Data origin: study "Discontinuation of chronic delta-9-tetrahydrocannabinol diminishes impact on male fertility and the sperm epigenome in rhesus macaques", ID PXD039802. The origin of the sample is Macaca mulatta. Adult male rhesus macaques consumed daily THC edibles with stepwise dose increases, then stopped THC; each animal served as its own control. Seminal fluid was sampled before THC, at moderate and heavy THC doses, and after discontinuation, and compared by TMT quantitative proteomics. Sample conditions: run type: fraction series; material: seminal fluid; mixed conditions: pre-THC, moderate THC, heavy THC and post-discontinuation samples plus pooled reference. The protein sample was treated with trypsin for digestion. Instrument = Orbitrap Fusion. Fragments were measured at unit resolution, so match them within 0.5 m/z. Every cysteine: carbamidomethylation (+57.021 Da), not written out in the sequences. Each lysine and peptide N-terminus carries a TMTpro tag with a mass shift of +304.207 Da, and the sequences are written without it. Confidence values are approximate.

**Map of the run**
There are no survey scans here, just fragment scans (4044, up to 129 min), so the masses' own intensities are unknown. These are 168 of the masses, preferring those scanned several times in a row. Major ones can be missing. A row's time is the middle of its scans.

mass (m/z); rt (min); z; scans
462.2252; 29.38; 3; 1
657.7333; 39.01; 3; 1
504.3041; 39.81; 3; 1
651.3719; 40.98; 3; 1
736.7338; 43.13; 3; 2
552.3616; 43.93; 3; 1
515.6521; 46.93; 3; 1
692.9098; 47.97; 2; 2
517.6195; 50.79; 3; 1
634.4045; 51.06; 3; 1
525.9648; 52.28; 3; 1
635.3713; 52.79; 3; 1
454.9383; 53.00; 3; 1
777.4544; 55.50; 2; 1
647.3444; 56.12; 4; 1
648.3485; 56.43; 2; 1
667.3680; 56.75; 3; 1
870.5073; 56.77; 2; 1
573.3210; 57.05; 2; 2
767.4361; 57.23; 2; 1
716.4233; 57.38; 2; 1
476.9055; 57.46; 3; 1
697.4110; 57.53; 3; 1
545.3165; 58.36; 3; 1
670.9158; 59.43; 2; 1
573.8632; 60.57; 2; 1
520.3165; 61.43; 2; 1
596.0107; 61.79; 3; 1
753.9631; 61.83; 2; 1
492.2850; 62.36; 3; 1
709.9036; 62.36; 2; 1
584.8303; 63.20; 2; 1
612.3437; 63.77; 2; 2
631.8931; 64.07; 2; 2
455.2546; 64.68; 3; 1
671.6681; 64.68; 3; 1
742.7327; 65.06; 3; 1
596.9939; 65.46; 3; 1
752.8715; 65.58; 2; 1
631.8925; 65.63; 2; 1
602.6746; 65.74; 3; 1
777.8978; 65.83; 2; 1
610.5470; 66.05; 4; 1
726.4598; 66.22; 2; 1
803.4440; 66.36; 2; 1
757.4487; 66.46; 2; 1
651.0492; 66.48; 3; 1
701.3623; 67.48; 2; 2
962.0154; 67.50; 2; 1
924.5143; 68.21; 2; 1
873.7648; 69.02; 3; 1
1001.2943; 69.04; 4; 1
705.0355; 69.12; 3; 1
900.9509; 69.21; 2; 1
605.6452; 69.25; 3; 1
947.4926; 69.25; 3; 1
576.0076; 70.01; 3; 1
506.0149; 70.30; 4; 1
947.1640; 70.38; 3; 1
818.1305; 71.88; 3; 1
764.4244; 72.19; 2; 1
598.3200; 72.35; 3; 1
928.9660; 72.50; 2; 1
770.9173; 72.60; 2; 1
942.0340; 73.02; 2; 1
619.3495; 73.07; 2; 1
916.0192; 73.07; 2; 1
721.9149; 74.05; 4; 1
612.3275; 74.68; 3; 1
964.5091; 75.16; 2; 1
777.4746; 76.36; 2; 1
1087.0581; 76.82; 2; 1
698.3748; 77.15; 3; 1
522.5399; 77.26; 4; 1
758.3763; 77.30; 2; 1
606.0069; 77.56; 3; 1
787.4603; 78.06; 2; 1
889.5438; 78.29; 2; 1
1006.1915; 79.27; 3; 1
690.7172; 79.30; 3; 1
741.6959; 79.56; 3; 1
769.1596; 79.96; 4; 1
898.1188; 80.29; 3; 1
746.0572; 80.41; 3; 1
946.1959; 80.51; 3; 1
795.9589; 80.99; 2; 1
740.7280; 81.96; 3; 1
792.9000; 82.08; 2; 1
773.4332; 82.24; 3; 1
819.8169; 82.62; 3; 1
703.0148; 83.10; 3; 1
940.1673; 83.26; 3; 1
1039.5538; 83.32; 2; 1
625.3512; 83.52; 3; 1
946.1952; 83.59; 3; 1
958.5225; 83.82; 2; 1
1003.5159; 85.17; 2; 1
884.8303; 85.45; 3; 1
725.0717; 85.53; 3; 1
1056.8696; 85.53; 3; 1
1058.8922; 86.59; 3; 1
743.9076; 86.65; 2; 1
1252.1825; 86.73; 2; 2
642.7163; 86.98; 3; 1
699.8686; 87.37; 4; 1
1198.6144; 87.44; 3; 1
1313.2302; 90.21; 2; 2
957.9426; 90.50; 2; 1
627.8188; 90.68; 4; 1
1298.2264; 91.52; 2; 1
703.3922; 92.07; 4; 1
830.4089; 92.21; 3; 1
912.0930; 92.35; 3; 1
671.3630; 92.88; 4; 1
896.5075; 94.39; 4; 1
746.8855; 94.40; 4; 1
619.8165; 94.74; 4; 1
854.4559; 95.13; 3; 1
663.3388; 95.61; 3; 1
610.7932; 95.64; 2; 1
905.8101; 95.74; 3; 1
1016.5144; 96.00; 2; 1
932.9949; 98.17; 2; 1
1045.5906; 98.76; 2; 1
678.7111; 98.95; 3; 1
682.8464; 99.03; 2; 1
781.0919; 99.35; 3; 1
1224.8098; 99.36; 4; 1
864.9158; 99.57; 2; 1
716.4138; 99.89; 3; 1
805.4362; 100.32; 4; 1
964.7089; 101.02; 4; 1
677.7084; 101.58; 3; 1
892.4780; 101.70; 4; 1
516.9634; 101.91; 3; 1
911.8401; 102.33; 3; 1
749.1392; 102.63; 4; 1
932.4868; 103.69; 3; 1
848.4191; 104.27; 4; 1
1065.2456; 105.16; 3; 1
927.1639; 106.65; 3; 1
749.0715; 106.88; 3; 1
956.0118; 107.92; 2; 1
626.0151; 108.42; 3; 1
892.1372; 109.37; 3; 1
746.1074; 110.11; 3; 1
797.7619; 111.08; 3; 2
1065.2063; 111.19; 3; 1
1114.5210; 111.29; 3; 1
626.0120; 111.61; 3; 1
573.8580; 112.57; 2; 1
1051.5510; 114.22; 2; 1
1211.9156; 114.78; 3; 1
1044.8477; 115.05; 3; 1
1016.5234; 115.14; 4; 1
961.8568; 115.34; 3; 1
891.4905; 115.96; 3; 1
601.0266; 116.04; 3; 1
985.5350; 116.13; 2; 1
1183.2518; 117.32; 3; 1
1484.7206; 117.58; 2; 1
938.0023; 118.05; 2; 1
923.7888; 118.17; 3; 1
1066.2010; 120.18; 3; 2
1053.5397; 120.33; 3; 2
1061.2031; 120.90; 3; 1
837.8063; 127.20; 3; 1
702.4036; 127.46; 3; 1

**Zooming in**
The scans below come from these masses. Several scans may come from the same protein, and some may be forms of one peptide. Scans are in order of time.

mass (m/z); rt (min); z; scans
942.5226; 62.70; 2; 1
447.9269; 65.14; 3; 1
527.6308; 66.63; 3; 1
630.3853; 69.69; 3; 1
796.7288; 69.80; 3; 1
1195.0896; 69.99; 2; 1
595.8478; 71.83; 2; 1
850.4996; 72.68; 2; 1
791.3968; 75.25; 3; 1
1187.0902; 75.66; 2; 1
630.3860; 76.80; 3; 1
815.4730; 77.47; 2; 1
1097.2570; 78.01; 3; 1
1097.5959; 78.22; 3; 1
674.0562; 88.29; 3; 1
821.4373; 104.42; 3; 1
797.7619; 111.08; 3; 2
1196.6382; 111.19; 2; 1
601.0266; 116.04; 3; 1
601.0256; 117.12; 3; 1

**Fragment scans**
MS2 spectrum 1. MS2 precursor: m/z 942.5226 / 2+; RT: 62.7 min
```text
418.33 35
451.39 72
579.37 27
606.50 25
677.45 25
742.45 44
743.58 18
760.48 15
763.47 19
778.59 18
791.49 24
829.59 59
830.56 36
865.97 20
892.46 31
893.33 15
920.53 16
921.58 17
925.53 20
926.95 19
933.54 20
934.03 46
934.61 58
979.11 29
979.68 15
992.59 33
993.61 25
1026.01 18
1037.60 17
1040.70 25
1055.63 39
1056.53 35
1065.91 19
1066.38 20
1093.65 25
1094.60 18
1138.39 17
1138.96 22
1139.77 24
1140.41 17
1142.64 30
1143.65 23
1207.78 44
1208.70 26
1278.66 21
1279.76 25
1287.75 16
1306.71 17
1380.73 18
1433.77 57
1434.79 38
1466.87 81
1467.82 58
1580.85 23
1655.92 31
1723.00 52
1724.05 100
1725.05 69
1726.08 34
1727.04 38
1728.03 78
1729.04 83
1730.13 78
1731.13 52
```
Match: LSTANTYSYQK [secure]
Fragment annotation:
- b1, 418.33
- y1, 451.39
- y2, 579.37
- b3, 606.50
- b4, 677.45
- y3, 742.45
- y3 iso1, 743.58
- a5, 763.47
- b5, 791.49
- y4, 829.59
- y4 iso1, 830.56
- b6, 892.46
- b6 iso1, 893.33
- precursor-H2O²⁺, 933.54
- y5, 992.59
- y5 iso1, 993.61
- b7-H2O, 1037.60
- b7, 1055.63
- y6, 1093.65
- y6 iso1, 1094.60
- b8, 1142.64
- b8 iso1, 1143.65
- y7, 1207.78
- y7 iso1, 1208.70
- y8, 1278.66
- b9-H2O, 1287.75
- b10, 1433.77
- b10 iso1, 1434.79
- y10, 1466.87
- y10 iso1, 1467.82

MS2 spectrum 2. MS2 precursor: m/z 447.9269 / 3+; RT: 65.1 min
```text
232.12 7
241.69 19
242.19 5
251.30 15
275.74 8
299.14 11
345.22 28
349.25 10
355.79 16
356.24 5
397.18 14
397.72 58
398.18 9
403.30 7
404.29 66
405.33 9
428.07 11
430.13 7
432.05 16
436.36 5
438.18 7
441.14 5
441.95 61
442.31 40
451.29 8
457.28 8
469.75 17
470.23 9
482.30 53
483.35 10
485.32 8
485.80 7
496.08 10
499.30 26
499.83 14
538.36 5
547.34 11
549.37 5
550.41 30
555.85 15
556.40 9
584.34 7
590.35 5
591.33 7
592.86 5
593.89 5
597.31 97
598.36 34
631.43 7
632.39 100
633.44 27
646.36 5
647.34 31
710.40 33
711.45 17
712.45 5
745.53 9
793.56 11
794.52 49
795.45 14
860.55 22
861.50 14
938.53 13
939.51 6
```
Match: VPMIN(+0.98)HLGR [secure]
Fragment annotation:
- y2, 232.12
- y4²⁺, 241.69
- b2²⁺, 251.30
- y5²⁺, 299.14
- y3, 345.22
- y6²⁺, 355.79
- b1, 404.29
- b1 iso1, 405.33
- precursor-H2O³⁺, 441.95
- y8²⁺, 469.75
- y4, 482.30
- b6²⁺, 499.30
- b7²⁺, 555.85
- b8²⁺, 584.34
- y5, 597.31
- y5 iso1, 598.36
- b3, 632.39
- b3 iso1, 633.44
- y6, 710.40
- y6 iso1, 711.45
- b4, 745.53
- b5, 860.55
- b5 iso1, 861.50
- y8, 938.53
- y8 iso1, 939.51

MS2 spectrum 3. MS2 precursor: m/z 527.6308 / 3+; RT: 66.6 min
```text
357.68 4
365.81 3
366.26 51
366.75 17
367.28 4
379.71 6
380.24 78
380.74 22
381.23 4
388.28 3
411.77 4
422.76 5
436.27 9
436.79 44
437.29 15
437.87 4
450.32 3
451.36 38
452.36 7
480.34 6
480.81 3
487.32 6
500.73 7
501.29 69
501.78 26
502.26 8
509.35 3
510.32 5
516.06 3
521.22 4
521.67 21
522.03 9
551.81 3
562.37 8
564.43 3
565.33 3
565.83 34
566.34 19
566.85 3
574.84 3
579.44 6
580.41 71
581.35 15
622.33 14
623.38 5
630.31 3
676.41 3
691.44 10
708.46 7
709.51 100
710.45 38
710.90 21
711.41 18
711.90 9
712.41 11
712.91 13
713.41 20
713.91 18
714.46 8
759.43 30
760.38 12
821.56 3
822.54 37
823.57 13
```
Match: MWHLEEK [secure]
Fragment annotation:
- b3²⁺, 380.24
- y4²⁺, 411.77
- b1, 436.27
- b4²⁺, 436.79
- y1, 451.36
- y1 iso1, 452.36
- y5²⁺, 480.34
- b5²⁺, 501.29
- precursor-H2O³⁺, 521.67
- y2-H2O, 562.37
- b6²⁺, 565.83
- y2, 580.41
- y2 iso1, 581.35
- b2, 622.33
- b2 iso1, 623.38
- y3-H2O, 691.44
- y3, 709.51
- y3 iso1, 710.45
- b3, 759.43
- b3 iso1, 760.38
- y4, 822.54
- y4 iso1, 823.57

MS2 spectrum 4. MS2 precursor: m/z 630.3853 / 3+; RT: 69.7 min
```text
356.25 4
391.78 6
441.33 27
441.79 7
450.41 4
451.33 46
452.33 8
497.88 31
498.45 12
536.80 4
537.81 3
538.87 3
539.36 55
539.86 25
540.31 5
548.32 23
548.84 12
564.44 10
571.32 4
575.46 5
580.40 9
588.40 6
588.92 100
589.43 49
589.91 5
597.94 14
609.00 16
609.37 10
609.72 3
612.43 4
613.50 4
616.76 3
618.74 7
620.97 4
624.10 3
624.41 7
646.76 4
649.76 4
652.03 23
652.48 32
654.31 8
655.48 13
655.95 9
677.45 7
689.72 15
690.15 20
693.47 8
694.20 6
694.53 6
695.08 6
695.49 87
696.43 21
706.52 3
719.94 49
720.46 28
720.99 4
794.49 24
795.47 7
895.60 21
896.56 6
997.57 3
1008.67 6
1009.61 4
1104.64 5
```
Match: AVHVAVLTVDEK [secure]
Fragment annotation:
- b6²⁺, 441.33
- y1, 451.33
- y1 iso1, 452.33
- b7²⁺, 497.88
- b8-H2O²⁺, 539.36
- b8²⁺, 548.32
- y2, 580.40
- b9-H2O²⁺, 588.92
- b9²⁺, 597.94
- b3, 612.43
- b10²⁺, 655.48
- y3-H2O, 677.45
- b4-H2O, 693.47
- y3, 695.49
- y3 iso1, 696.43
- b11²⁺, 719.94
- y4, 794.49
- y4 iso1, 795.47
- y5, 895.60
- y5 iso1, 896.56
- y6, 1008.67
- y6 iso1, 1009.61

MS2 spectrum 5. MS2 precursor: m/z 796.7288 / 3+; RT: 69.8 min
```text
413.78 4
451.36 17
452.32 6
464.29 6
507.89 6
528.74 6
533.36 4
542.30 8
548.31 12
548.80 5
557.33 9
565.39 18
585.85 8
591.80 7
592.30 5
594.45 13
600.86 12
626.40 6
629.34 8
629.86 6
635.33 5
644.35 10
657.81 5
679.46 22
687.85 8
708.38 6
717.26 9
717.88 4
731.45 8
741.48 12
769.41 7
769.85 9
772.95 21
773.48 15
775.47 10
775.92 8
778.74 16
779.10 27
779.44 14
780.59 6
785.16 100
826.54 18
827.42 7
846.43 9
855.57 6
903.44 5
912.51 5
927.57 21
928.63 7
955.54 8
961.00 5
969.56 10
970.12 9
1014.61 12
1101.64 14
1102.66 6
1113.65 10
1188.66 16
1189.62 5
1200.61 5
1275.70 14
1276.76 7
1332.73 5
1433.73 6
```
Match: FAAFGESSSSGTEM(+15.99)NNK [secure]
Fragment annotation:
- y4²⁺, 413.78
- y1, 451.36
- b8-H2O²⁺, 542.30
- y2-NH3 or y7-H2O²⁺, 548.31
- y7²⁺, 557.33
- y2, 565.39
- b9-H2O²⁺, 585.85
- b3, 594.45
- y8²⁺, 600.86
- b10-H2O²⁺, 629.34
- y9-H2O²⁺, 635.33
- y9²⁺, 644.35
- y3, 679.46
- y10²⁺, 687.85
- b12-H2O²⁺, 708.38
- b12²⁺, 717.26
- y11²⁺, 731.45
- b4, 741.48
- b13-H2O²⁺, 772.95
- y4, 826.54
- y4 iso1, 827.42
- b14-H2O²⁺, 846.43
- b14²⁺, 855.57
- b15-H2O²⁺, 903.44
- b15²⁺, 912.51
- b6, 927.57
- b6 iso1, 928.63
- y5, 955.54
- b7, 1014.61
- b8, 1101.64
- b8 iso1, 1102.66
- y7, 1113.65
- b9, 1188.66
- b9 iso1, 1189.62
- y8, 1200.61
- b10, 1275.70
- b10 iso1, 1276.76
- b11, 1332.73
- b12, 1433.73

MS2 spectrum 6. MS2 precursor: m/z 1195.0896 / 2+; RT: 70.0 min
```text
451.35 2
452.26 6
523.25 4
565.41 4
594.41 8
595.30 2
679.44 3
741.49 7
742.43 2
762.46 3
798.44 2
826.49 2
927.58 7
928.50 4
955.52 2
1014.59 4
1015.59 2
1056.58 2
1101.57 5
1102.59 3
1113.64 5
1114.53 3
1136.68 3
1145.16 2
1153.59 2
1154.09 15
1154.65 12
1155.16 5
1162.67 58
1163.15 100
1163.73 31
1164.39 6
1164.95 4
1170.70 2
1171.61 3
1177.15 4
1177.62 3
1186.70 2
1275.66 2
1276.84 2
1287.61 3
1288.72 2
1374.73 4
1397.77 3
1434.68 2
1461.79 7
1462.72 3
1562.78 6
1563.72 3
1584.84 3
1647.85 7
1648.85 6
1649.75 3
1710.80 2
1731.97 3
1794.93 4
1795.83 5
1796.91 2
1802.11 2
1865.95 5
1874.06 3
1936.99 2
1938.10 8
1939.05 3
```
Match: FAAFGESSSSGTEM(+15.99)NNK picked at isotope +1 [secure]
Fragment annotation:
- y1, 451.35
- b1, 452.26
- b2, 523.25
- y2, 565.41
- b3, 594.41
- b3 iso1, 595.30
- y3, 679.44
- b4, 741.49
- b4 iso1, 742.43
- b5, 798.44
- y4, 826.49
- b6, 927.58
- b6 iso1, 928.50
- y5, 955.52
- b7, 1014.59
- b7 iso1, 1015.59
- y6, 1056.58
- b8, 1101.57
- b8 iso1, 1102.59
- y7, 1113.64
- y7 iso1, 1114.53
- b9-H2O, 1170.70
- b9-NH3, 1171.61
- b10, 1275.66
- b10 iso1, 1276.84
- y9, 1287.61
- y9 iso1, 1288.72
- y10, 1374.73
- y11, 1461.79
- y11 iso1, 1462.72
- b13, 1562.78
- b13 iso1, 1563.72
- y13, 1647.85
- y13 iso1, 1648.85
- y14, 1794.93
- y14 iso1, 1795.83
- y15, 1865.95
- y16, 1936.99
- b16, 1938.10
- b16 iso1, 1939.05

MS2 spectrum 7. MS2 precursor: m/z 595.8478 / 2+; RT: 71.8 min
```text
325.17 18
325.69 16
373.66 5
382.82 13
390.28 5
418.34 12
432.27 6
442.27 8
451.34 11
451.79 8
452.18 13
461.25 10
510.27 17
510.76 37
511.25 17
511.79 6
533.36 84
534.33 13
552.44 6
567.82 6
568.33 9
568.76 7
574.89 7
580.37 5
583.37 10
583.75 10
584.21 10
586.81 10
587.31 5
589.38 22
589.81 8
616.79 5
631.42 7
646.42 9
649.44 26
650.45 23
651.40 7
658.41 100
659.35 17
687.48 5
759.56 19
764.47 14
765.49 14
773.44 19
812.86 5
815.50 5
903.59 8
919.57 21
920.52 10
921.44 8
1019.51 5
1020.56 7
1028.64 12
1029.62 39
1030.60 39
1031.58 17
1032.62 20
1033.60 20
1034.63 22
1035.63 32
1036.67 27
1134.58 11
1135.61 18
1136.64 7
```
Match: LDIICPR [probable]
Fragment annotation:
- a1, 390.28
- b1, 418.34
- y3, 432.27
- b2, 533.36
- b2 iso1, 534.33
- precursor-H2O²⁺, 586.81
- b3, 646.42
- y5, 658.41
- y5 iso1, 659.35
- b4, 759.56
- y6, 773.44
- b5, 919.57
- b5 iso1, 920.52

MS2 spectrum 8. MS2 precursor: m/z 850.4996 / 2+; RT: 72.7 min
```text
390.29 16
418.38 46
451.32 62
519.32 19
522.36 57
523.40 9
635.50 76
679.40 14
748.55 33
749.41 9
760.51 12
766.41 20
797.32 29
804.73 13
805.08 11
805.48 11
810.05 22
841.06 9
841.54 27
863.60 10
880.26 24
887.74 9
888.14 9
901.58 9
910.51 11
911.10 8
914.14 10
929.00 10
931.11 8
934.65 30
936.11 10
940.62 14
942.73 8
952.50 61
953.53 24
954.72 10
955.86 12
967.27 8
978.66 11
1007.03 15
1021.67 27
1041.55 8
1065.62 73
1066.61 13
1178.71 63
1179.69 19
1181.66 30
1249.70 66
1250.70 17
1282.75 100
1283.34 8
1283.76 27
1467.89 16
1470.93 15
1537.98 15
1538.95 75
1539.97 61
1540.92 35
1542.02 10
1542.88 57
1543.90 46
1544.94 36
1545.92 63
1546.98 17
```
Match: ITCSGEILAK [secure]
Fragment annotation:
- a1, 390.29
- b1, 418.38
- y1, 451.32
- b2, 519.32
- y2, 522.36
- y2 iso1, 523.40
- y3, 635.50
- b3, 679.40
- y4, 748.55
- y4 iso1, 749.41
- b4, 766.41
- b5-H2O, 805.48
- precursor-H2O²⁺, 841.54
- y6, 934.65
- b6, 952.50
- b6 iso1, 953.53
- y7, 1021.67
- b7, 1065.62
- b7 iso1, 1066.61
- b8, 1178.71
- b8 iso1, 1179.69
- y8, 1181.66
- b9, 1249.70
- b9 iso1, 1250.70
- y9, 1282.75

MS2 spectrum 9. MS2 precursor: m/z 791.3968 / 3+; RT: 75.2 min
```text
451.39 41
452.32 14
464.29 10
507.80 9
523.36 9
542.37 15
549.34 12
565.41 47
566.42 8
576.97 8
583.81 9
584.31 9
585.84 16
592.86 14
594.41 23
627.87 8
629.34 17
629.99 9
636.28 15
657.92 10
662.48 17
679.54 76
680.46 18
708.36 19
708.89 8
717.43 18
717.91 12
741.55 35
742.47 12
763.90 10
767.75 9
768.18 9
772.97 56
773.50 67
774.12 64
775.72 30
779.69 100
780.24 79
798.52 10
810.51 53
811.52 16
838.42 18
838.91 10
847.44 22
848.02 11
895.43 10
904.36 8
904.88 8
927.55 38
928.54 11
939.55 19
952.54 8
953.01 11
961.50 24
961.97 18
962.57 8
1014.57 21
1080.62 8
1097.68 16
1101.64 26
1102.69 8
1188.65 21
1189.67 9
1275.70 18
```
Compared with scan 5, this peptide measures about 16.00 Da lighter. Recurring here: scan 5's b7, b8, b9, b10, b12²⁺, y1, y2 and y3. Shifted by that mass, divided by the ion's charge: scan 5's b14²⁺ to 847.44, y4 to 810.51, y5 to 939.55, y7 to 1097.68, y7²⁺ to 549.34.
Match: FAAFGESSSSGTEMNNK [secure]
Fragment annotation:
- y1, 451.39
- b2, 523.36
- b8-H2O²⁺, 542.37
- y7²⁺, 549.34
- y2, 565.41
- y8²⁺, 592.86
- b3, 594.41
- y9²⁺, 636.28
- b11-H2O²⁺, 657.92
- y3-NH3, 662.48
- y3, 679.54
- y3 iso1, 680.46
- b12²⁺, 717.43
- b4, 741.55
- b4 iso1, 742.47
- b13-H2O²⁺, 772.97
- b5, 798.52
- y4, 810.51
- y4 iso1, 811.52
- b14²⁺, 847.44
- b6, 927.55
- b6 iso1, 928.54
- y5, 939.55
- b7, 1014.57
- y7-NH3, 1080.62
- y7, 1097.68
- b8, 1101.64
- b8 iso1, 1102.69
- b9, 1188.65
- b9 iso1, 1189.67
- b10, 1275.70

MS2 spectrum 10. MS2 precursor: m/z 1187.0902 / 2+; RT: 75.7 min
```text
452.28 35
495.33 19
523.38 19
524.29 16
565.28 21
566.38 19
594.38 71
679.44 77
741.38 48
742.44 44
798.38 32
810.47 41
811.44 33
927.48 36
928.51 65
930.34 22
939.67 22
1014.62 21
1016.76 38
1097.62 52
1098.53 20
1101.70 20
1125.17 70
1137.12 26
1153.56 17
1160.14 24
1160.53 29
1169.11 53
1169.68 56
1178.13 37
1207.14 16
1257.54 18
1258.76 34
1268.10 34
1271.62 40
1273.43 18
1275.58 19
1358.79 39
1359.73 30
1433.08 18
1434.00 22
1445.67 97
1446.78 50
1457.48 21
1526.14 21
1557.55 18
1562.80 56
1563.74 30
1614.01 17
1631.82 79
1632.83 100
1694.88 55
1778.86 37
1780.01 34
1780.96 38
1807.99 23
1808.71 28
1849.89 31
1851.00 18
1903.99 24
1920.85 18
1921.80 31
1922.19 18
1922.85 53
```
Match: FAAFGESSSSGTEMNNK picked at isotope +1 [secure]
Fragment annotation:
- b1, 452.28
- a2, 495.33
- b2, 523.38
- y2, 565.28
- b3, 594.38
- y3, 679.44
- b4, 741.38
- b5, 798.38
- y4, 810.47
- b6, 927.48
- y5, 939.67
- b7, 1014.62
- y7, 1097.62
- y7 iso1, 1098.53
- b8, 1101.70
- b10-H2O, 1257.54
- y9, 1271.62
- b10, 1275.58
- y10, 1358.79
- y10 iso1, 1359.73
- y11, 1445.67
- y11 iso1, 1446.78
- b13, 1562.80
- b13 iso1, 1563.74
- y13, 1631.82
- y14, 1778.86
- y14 iso1, 1780.01
- y15, 1849.89
- y15 iso1, 1851.00
- b16-H2O or y16-NH3, 1903.99
- y16, 1920.85
- b16, 1921.80

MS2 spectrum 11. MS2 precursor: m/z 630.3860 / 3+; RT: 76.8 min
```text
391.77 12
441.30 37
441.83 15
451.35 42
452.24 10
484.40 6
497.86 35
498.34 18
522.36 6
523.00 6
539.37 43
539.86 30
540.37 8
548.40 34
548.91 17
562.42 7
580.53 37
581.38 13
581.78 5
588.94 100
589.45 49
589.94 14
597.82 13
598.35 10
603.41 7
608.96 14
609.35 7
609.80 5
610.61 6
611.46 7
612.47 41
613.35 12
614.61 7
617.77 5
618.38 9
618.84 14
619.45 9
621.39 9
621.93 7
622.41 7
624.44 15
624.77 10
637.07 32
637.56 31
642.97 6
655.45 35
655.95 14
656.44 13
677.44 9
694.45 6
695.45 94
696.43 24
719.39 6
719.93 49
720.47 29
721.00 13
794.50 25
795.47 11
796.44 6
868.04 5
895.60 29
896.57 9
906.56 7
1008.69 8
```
Same precursor as scan 4, but 7 min later. Recurring here: scan 4's b10²⁺, b11²⁺, y1, y2, y3, y4, y5 and y6.
Match: AVHVAVLTVDEK [secure]
Fragment annotation:
- b5²⁺, 391.77
- b6²⁺, 441.30
- y1, 451.35
- y1 iso1, 452.24
- b7²⁺, 497.86
- b8-H2O²⁺, 539.37
- b8²⁺, 548.40
- y2-H2O, 562.42
- y2, 580.53
- y2 iso1, 581.38
- b9-H2O²⁺, 588.94
- b9²⁺, 597.82
- b3, 612.47
- b3 iso1, 613.35
- precursor-H2O³⁺, 624.44
- b10²⁺, 655.45
- y3-H2O, 677.44
- y3, 695.45
- y3 iso1, 696.43
- b11²⁺, 719.93
- y4, 794.50
- y4 iso1, 795.47
- y5, 895.60
- y5 iso1, 896.57
- y6, 1008.69

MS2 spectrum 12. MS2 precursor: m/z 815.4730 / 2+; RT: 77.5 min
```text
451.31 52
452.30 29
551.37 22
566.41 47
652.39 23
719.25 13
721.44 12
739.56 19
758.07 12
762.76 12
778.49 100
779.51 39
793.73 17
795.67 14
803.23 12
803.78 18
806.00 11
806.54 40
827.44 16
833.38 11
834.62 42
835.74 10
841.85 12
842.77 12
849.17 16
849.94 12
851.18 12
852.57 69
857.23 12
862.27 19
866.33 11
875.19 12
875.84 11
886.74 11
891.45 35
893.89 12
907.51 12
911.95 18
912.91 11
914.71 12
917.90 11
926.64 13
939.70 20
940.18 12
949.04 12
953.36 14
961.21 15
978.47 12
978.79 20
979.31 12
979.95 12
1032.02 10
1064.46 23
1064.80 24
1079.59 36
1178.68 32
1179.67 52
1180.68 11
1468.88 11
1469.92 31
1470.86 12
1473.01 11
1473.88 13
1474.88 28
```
Match: FVTSLPDDK [secure]
Fragment annotation:
- y1, 451.31
- b1, 452.30
- b2, 551.37
- y2, 566.41
- b3, 652.39
- b4-H2O, 721.44
- b4, 739.56
- y4, 778.49
- y4 iso1, 779.51
- precursor-H2O²⁺, 806.54
- b5-H2O, 834.62
- b5-H2O iso1, 835.74
- b5, 852.57
- y5, 891.45
- y6, 978.47
- y7, 1079.59
- y8, 1178.68
- b8, 1179.67
- b8 iso1, 1180.68

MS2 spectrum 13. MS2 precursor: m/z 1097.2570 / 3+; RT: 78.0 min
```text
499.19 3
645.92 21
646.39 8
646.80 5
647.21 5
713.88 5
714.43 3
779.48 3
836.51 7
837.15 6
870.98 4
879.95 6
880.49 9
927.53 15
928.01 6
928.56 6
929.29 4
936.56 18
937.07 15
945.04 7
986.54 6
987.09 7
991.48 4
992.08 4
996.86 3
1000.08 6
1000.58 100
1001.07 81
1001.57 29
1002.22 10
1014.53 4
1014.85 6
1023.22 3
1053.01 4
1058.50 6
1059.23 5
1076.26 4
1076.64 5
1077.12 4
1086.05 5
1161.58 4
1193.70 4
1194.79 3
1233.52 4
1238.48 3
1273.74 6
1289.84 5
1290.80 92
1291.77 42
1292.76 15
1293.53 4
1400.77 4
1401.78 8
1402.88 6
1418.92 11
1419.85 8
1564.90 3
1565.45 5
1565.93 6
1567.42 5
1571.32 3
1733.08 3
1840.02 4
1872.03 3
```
Match: SGKDAVMEMNSIQPPKETTTNV [probable]
Fragment annotation:
- y9²⁺, 645.92
- b8²⁺, 713.88
- b9²⁺, 779.48
- b10²⁺, 836.51
- b11²⁺, 879.95
- b12-H2O²⁺, 927.53
- b12²⁺, 936.56
- b13²⁺, 1000.58
- y8, 1193.70
- y8 iso1, 1194.79
- y9-NH3, 1273.74
- y9, 1290.80
- y9 iso1, 1291.77
- y10-H2O, 1400.77
- y10-NH3, 1401.78
- y10-NH3 iso1, 1402.88
- y10, 1418.92
- y10 iso1, 1419.85
- y13, 1733.08
- b12, 1872.03

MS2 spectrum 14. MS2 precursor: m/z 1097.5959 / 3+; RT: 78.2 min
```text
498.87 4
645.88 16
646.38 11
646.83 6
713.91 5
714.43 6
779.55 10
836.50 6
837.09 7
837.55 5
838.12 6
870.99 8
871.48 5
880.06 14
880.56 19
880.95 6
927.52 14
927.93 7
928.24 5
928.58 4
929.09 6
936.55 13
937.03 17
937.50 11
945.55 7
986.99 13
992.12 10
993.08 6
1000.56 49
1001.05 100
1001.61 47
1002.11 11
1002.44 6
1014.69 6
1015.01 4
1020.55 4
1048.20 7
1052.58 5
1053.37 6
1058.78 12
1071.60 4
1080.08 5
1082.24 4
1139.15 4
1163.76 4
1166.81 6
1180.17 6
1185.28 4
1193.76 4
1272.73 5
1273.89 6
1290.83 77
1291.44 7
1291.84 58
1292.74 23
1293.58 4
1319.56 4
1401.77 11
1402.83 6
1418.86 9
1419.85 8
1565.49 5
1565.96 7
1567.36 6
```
Match: SGKDAVMEMNSIQPPKETTTNV picked at isotope +1 [probable]
Fragment annotation:
- b4²⁺, 498.87
- y9²⁺, 645.88
- b8²⁺, 713.91
- b9²⁺, 779.55
- b10²⁺, 836.50
- b11-H2O²⁺, 870.99
- b11²⁺, 880.06
- b12-H2O²⁺, 927.52
- b12²⁺, 936.55
- b13²⁺, 1000.56
- b6, 1166.81
- y8, 1193.76
- y9-H2O, 1272.73
- y9, 1290.83
- y10-NH3, 1401.77
- y10-NH3 iso1, 1402.83
- y10, 1418.86
- y10 iso1, 1419.85

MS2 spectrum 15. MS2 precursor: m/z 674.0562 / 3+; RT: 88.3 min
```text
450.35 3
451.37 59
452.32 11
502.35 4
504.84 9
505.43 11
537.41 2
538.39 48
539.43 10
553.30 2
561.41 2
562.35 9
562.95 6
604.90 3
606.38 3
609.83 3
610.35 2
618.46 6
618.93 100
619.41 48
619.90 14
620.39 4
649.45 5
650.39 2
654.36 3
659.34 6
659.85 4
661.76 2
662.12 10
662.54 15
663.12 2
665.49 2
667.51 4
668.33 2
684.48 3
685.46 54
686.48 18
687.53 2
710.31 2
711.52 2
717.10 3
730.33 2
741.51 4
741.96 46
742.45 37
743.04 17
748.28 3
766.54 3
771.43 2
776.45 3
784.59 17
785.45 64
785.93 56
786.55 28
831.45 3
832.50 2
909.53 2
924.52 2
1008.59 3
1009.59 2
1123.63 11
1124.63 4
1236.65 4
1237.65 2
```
Match: TVTSTDVDIVFSK [secure]
Fragment annotation:
- y1, 451.37
- y1 iso1, 452.32
- b7²⁺, 504.84
- b2, 505.43
- y2, 538.39
- y2 iso1, 539.43
- b8-H2O²⁺, 553.30
- b8²⁺, 562.35
- y8-H2O²⁺, 604.90
- b3, 606.38
- b9-H2O²⁺, 609.83
- b9²⁺, 618.93
- y3-H2O, 667.51
- y3-H2O iso1, 668.33
- y3, 685.46
- y3 iso1, 686.48
- b11²⁺, 741.96
- y4, 784.59
- b12²⁺, 785.45
- b6, 909.53
- b7, 1008.59
- b7 iso1, 1009.59
- b8, 1123.63
- b8 iso1, 1124.63
- b9, 1236.65
- b9 iso1, 1237.65

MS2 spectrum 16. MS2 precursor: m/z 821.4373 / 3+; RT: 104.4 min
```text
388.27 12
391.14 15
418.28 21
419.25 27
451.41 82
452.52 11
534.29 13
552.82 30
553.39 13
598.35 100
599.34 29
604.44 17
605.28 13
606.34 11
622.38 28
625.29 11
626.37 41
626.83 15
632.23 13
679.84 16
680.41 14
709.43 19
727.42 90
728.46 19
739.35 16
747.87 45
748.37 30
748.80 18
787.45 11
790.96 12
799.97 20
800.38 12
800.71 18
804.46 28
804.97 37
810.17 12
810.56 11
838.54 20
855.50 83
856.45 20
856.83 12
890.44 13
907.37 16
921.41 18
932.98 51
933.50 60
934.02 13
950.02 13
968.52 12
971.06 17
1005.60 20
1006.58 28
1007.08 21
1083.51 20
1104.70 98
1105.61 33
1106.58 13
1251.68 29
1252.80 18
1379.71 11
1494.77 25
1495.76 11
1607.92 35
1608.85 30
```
Match: LWGTQDVFQDIQEM(+15.99)K [secure]
Fragment annotation:
- b1, 418.28
- y1, 451.41
- y1 iso1, 452.52
- b7²⁺, 552.82
- y2, 598.35
- y2 iso1, 599.34
- b2, 604.44
- b8²⁺, 626.37
- y8²⁺, 679.84
- y3-H2O, 709.43
- y3, 727.42
- y3 iso1, 728.46
- b10²⁺, 747.87
- b11²⁺, 804.46
- y4, 855.50
- y4 iso1, 856.45
- b5, 890.44
- b13²⁺, 932.98
- y5, 968.52
- b6, 1005.60
- b14²⁺, 1006.58
- y6, 1083.51
- b7, 1104.70
- b7 iso1, 1105.61
- b8, 1251.68
- b8 iso1, 1252.80
- b9, 1379.71
- b10, 1494.77
- b10 iso1, 1495.76
- b11, 1607.92
- b11 iso1, 1608.85

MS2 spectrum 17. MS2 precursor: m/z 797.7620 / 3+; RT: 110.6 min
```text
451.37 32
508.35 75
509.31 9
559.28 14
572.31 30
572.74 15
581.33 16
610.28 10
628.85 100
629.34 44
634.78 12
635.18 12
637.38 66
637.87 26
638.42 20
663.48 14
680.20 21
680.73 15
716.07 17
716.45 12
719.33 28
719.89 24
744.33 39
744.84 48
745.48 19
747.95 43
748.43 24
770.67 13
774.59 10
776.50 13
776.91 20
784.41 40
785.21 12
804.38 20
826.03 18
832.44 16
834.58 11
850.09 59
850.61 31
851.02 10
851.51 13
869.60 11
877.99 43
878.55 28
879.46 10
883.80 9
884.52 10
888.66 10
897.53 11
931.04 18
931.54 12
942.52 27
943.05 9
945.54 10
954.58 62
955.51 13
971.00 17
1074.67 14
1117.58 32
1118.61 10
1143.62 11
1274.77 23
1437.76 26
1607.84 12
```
Match: SPDEVLESIYGLM(+15.99)EGK [secure]
Fragment annotation:
- y1, 451.37
- y2, 508.35
- y2 iso1, 509.31
- y7²⁺, 559.28
- b8-H2O²⁺, 572.31
- b8²⁺, 581.33
- b9-H2O²⁺, 628.85
- y3, 637.38
- b9²⁺, 637.87
- b10²⁺, 719.33
- b11²⁺, 747.95
- y4, 784.41
- b12²⁺ or a5, 804.38
- b5, 832.44
- b13²⁺, 877.99
- y5, 897.53
- b14²⁺, 942.52
- b6, 945.54
- y6, 954.58
- y6 iso1, 955.51
- b15²⁺, 971.00
- b7, 1074.67
- y7, 1117.58
- y7 iso1, 1118.61
- b8-H2O, 1143.62
- b9, 1274.77
- b10, 1437.76
- b12, 1607.84

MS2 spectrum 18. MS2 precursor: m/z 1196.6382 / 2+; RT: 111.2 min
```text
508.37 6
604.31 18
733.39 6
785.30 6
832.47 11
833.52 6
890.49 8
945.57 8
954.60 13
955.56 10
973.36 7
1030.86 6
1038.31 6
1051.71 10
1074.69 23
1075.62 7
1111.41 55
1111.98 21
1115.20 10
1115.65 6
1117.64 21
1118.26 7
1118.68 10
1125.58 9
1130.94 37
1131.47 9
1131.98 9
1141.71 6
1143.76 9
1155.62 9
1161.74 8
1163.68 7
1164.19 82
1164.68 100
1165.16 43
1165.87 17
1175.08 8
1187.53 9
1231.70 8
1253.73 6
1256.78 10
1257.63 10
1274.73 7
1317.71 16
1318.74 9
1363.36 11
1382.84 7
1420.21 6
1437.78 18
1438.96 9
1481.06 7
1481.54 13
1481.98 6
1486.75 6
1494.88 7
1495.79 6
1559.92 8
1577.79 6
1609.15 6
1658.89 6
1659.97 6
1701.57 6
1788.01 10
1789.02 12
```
Match: SPDEVLESIYGLM(+15.99)EGK picked at isotope +1 [secure]
Fragment annotation:
- y2, 508.37
- b3, 604.31
- b4, 733.39
- b5, 832.47
- b5 iso1, 833.52
- b6, 945.57
- y6, 954.60
- y6 iso1, 955.56
- b7, 1074.69
- b7 iso1, 1075.62
- y7, 1117.64
- b8, 1161.74
- b9-H2O, 1256.78
- b9, 1274.73
- y9, 1317.71
- y9 iso1, 1318.74
- b10, 1437.78
- b10 iso1, 1438.96
- b11, 1494.88
- b11 iso1, 1495.79
- y11, 1559.92
- y12, 1658.89
- y12 iso1, 1659.97
- y13, 1788.01
- y13 iso1, 1789.02

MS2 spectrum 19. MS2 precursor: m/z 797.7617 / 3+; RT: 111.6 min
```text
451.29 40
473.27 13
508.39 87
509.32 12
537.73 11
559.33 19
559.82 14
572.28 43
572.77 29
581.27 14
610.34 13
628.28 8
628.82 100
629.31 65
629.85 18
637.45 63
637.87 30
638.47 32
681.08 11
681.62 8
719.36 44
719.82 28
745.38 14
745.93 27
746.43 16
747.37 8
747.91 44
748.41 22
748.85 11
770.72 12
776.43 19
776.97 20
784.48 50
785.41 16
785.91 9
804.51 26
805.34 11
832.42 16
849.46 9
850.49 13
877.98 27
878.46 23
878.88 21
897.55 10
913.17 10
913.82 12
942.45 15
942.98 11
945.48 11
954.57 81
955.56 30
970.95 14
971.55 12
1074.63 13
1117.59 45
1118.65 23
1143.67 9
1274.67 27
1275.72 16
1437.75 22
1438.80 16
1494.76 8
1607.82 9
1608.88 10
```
Same precursor as scan 17. Shared peaks include that scan's y1, y2, y3, y4, y5, y6, y7 and y7²⁺.
Match: SPDEVLESIYGLM(+15.99)EGK [secure]
Fragment annotation:
- y1, 451.29
- y2, 508.39
- y2 iso1, 509.32
- y7²⁺, 559.33
- b8-H2O²⁺, 572.28
- b8²⁺, 581.27
- b9-H2O²⁺, 628.82
- y3, 637.45
- b9²⁺, 637.87
- b10²⁺, 719.36
- b11²⁺, 747.91
- y4, 784.48
- y4 iso1, 785.41
- b12²⁺ or a5, 804.51
- b5, 832.42
- b13²⁺, 877.98
- y5, 897.55
- b14²⁺, 942.45
- b6, 945.48
- y6, 954.57
- y6 iso1, 955.56
- b15²⁺, 970.95
- b7, 1074.63
- y7, 1117.59
- y7 iso1, 1118.65
- b8-H2O, 1143.67
- b9, 1274.67
- b9 iso1, 1275.72
- b10, 1437.75
- b10 iso1, 1438.80
- b11, 1494.76
- b12, 1607.82
- b12 iso1, 1608.88

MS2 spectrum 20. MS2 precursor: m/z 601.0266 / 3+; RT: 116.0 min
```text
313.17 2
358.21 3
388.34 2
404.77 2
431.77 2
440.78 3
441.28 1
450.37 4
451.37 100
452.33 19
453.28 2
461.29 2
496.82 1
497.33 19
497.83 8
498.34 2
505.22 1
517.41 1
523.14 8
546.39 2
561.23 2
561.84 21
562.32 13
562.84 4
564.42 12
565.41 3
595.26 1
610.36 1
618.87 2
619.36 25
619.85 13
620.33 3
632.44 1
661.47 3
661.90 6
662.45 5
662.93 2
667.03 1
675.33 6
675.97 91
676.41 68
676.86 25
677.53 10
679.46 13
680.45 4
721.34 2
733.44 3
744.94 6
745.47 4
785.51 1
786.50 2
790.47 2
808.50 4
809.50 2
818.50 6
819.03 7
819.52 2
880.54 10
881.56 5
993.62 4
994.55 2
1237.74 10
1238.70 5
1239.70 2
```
Match: LVDTFLEDIK [secure]
Fragment annotation:
- b5²⁺, 440.78
- y1, 451.37
- y1 iso1, 452.33
- b6²⁺, 497.33
- b7²⁺, 561.84
- y2, 564.42
- y2 iso1, 565.41
- b8²⁺, 619.36
- y3-H2O, 661.47
- y3-NH3, 662.45
- b9²⁺, 675.97
- y3, 679.46
- y3 iso1, 680.45
- b4, 733.44
- y4, 808.50
- y4 iso1, 809.50
- b5, 880.54
- b5 iso1, 881.56
- b6, 993.62
- b6 iso1, 994.55
- b8, 1237.74
- b8 iso1, 1238.70

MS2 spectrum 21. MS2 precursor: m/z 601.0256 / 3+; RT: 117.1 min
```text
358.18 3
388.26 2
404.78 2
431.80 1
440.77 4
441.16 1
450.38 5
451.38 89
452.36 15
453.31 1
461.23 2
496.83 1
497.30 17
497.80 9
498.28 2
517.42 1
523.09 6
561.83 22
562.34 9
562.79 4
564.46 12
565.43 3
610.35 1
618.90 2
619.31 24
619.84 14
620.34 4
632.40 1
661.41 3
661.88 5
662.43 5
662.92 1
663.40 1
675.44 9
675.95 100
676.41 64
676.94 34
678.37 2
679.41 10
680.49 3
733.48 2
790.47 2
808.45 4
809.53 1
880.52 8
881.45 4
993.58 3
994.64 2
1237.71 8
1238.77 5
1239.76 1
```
The same precursor as scan 20. The peaks in common include that scan's b7²⁺, b8, b8²⁺, b9²⁺, y1, y2, y3 and y4.
Match: LVDTFLEDIK [secure]
Fragment annotation:
- y4²⁺, 404.78
- b5²⁺, 440.77
- y1, 451.38
- y1 iso1, 452.36
- b6²⁺, 497.30
- b2, 517.42
- b7²⁺, 561.83
- y2, 564.46
- y2 iso1, 565.43
- b8²⁺, 619.31
- b3, 632.40
- y3-H2O, 661.41
- y3-NH3, 662.43
- b9²⁺, 675.95
- y3, 679.41
- y3 iso1, 680.49
- b4, 733.48
- y4, 808.45
- y4 iso1, 809.53
- b5, 880.52
- b5 iso1, 881.45
- b6, 993.58
- b6 iso1, 994.64
- b8, 1237.71
- b8 iso1, 1238.77

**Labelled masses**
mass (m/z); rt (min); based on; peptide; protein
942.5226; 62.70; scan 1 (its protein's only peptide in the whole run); LSTANTYSYQK; JMJD8 (rests on one peptide)
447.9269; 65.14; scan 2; VPMIN(+0.98)HLGR; Alpha-1-antitrypsin (A0A5F8ANV5)
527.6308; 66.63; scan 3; MWHLEEK; Alpha-1-antitrypsin (A0A5F8ANV5)
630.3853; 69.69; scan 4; AVHVAVLTVDEK; Alpha-1-antitrypsin (A0A5F8ANV5)
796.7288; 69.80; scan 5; FAAFGESSSSGTEM(+15.99)NNK; TPPP2
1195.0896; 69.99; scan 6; FAAFGESSSSGTEM(+15.99)NNK picked at isotope +1; TPPP2
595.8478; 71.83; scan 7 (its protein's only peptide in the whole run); LDIICPR; EFNB1 (rests on one peptide)
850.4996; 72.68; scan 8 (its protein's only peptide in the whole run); ITCSGEILAK; a variant or close relative of Ig-like domain-containing protein (G8F1L3) (rests on one peptide)
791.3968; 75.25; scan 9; FAAFGESSSSGTEMNNK; TPPP2
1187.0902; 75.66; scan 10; FAAFGESSSSGTEMNNK picked at isotope +1; TPPP2
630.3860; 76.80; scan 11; AVHVAVLTVDEK; Alpha-1-antitrypsin (A0A5F8ANV5)
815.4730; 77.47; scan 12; FVTSLPDDK; TPP2
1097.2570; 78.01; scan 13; SGKDAVMEMNSIQPPKETTTNV; Solute carrier family 2, facilitated glucose transporter member 3 (F7GR02)
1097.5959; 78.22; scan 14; SGKDAVMEMNSIQPPKETTTNV picked at isotope +1; Solute carrier family 2, facilitated glucose transporter member 3 (F7GR02)
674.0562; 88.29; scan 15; TVTSTDVDIVFSK; TPPP2
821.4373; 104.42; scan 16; LWGTQDVFQDIQEM(+15.99)K; Solute carrier family 2, facilitated glucose transporter member 3 (F7GR02)
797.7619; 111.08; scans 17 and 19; SPDEVLESIYGLM(+15.99)EGK; TPPP2
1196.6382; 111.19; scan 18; SPDEVLESIYGLM(+15.99)EGK picked at isotope +1; TPPP2
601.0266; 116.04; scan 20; LVDTFLEDIK; Alpha-1-antitrypsin (A0A5F8ANV5)
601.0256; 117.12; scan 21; LVDTFLEDIK; Alpha-1-antitrypsin (A0A5F8ANV5)

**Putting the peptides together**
- Scans 2, 3, 4, 11, 20 and 21: 4 peptides of Alpha-1-antitrypsin (LOC701220, A0A5F8ANV5). These scans cover residues 151-160, 243-251, 285-291 and 357-368 of its 419 residues.
- Scans 5, 6, 9, 10, 15, 17, 18 and 19: 3 peptides of Tubulin polymerization promoting protein family member 2 (TPPP2, F7GL65). These scans cover residues 12-28, 44-56 and 86-101 of its 170 residues.
- Scans 13, 14 and 16: 2 peptides of Solute carrier family 2, facilitated glucose transporter member 3 (LOC715795, F7GR02). These scans cover residues 268-282 and 514-535 of its 535 residues.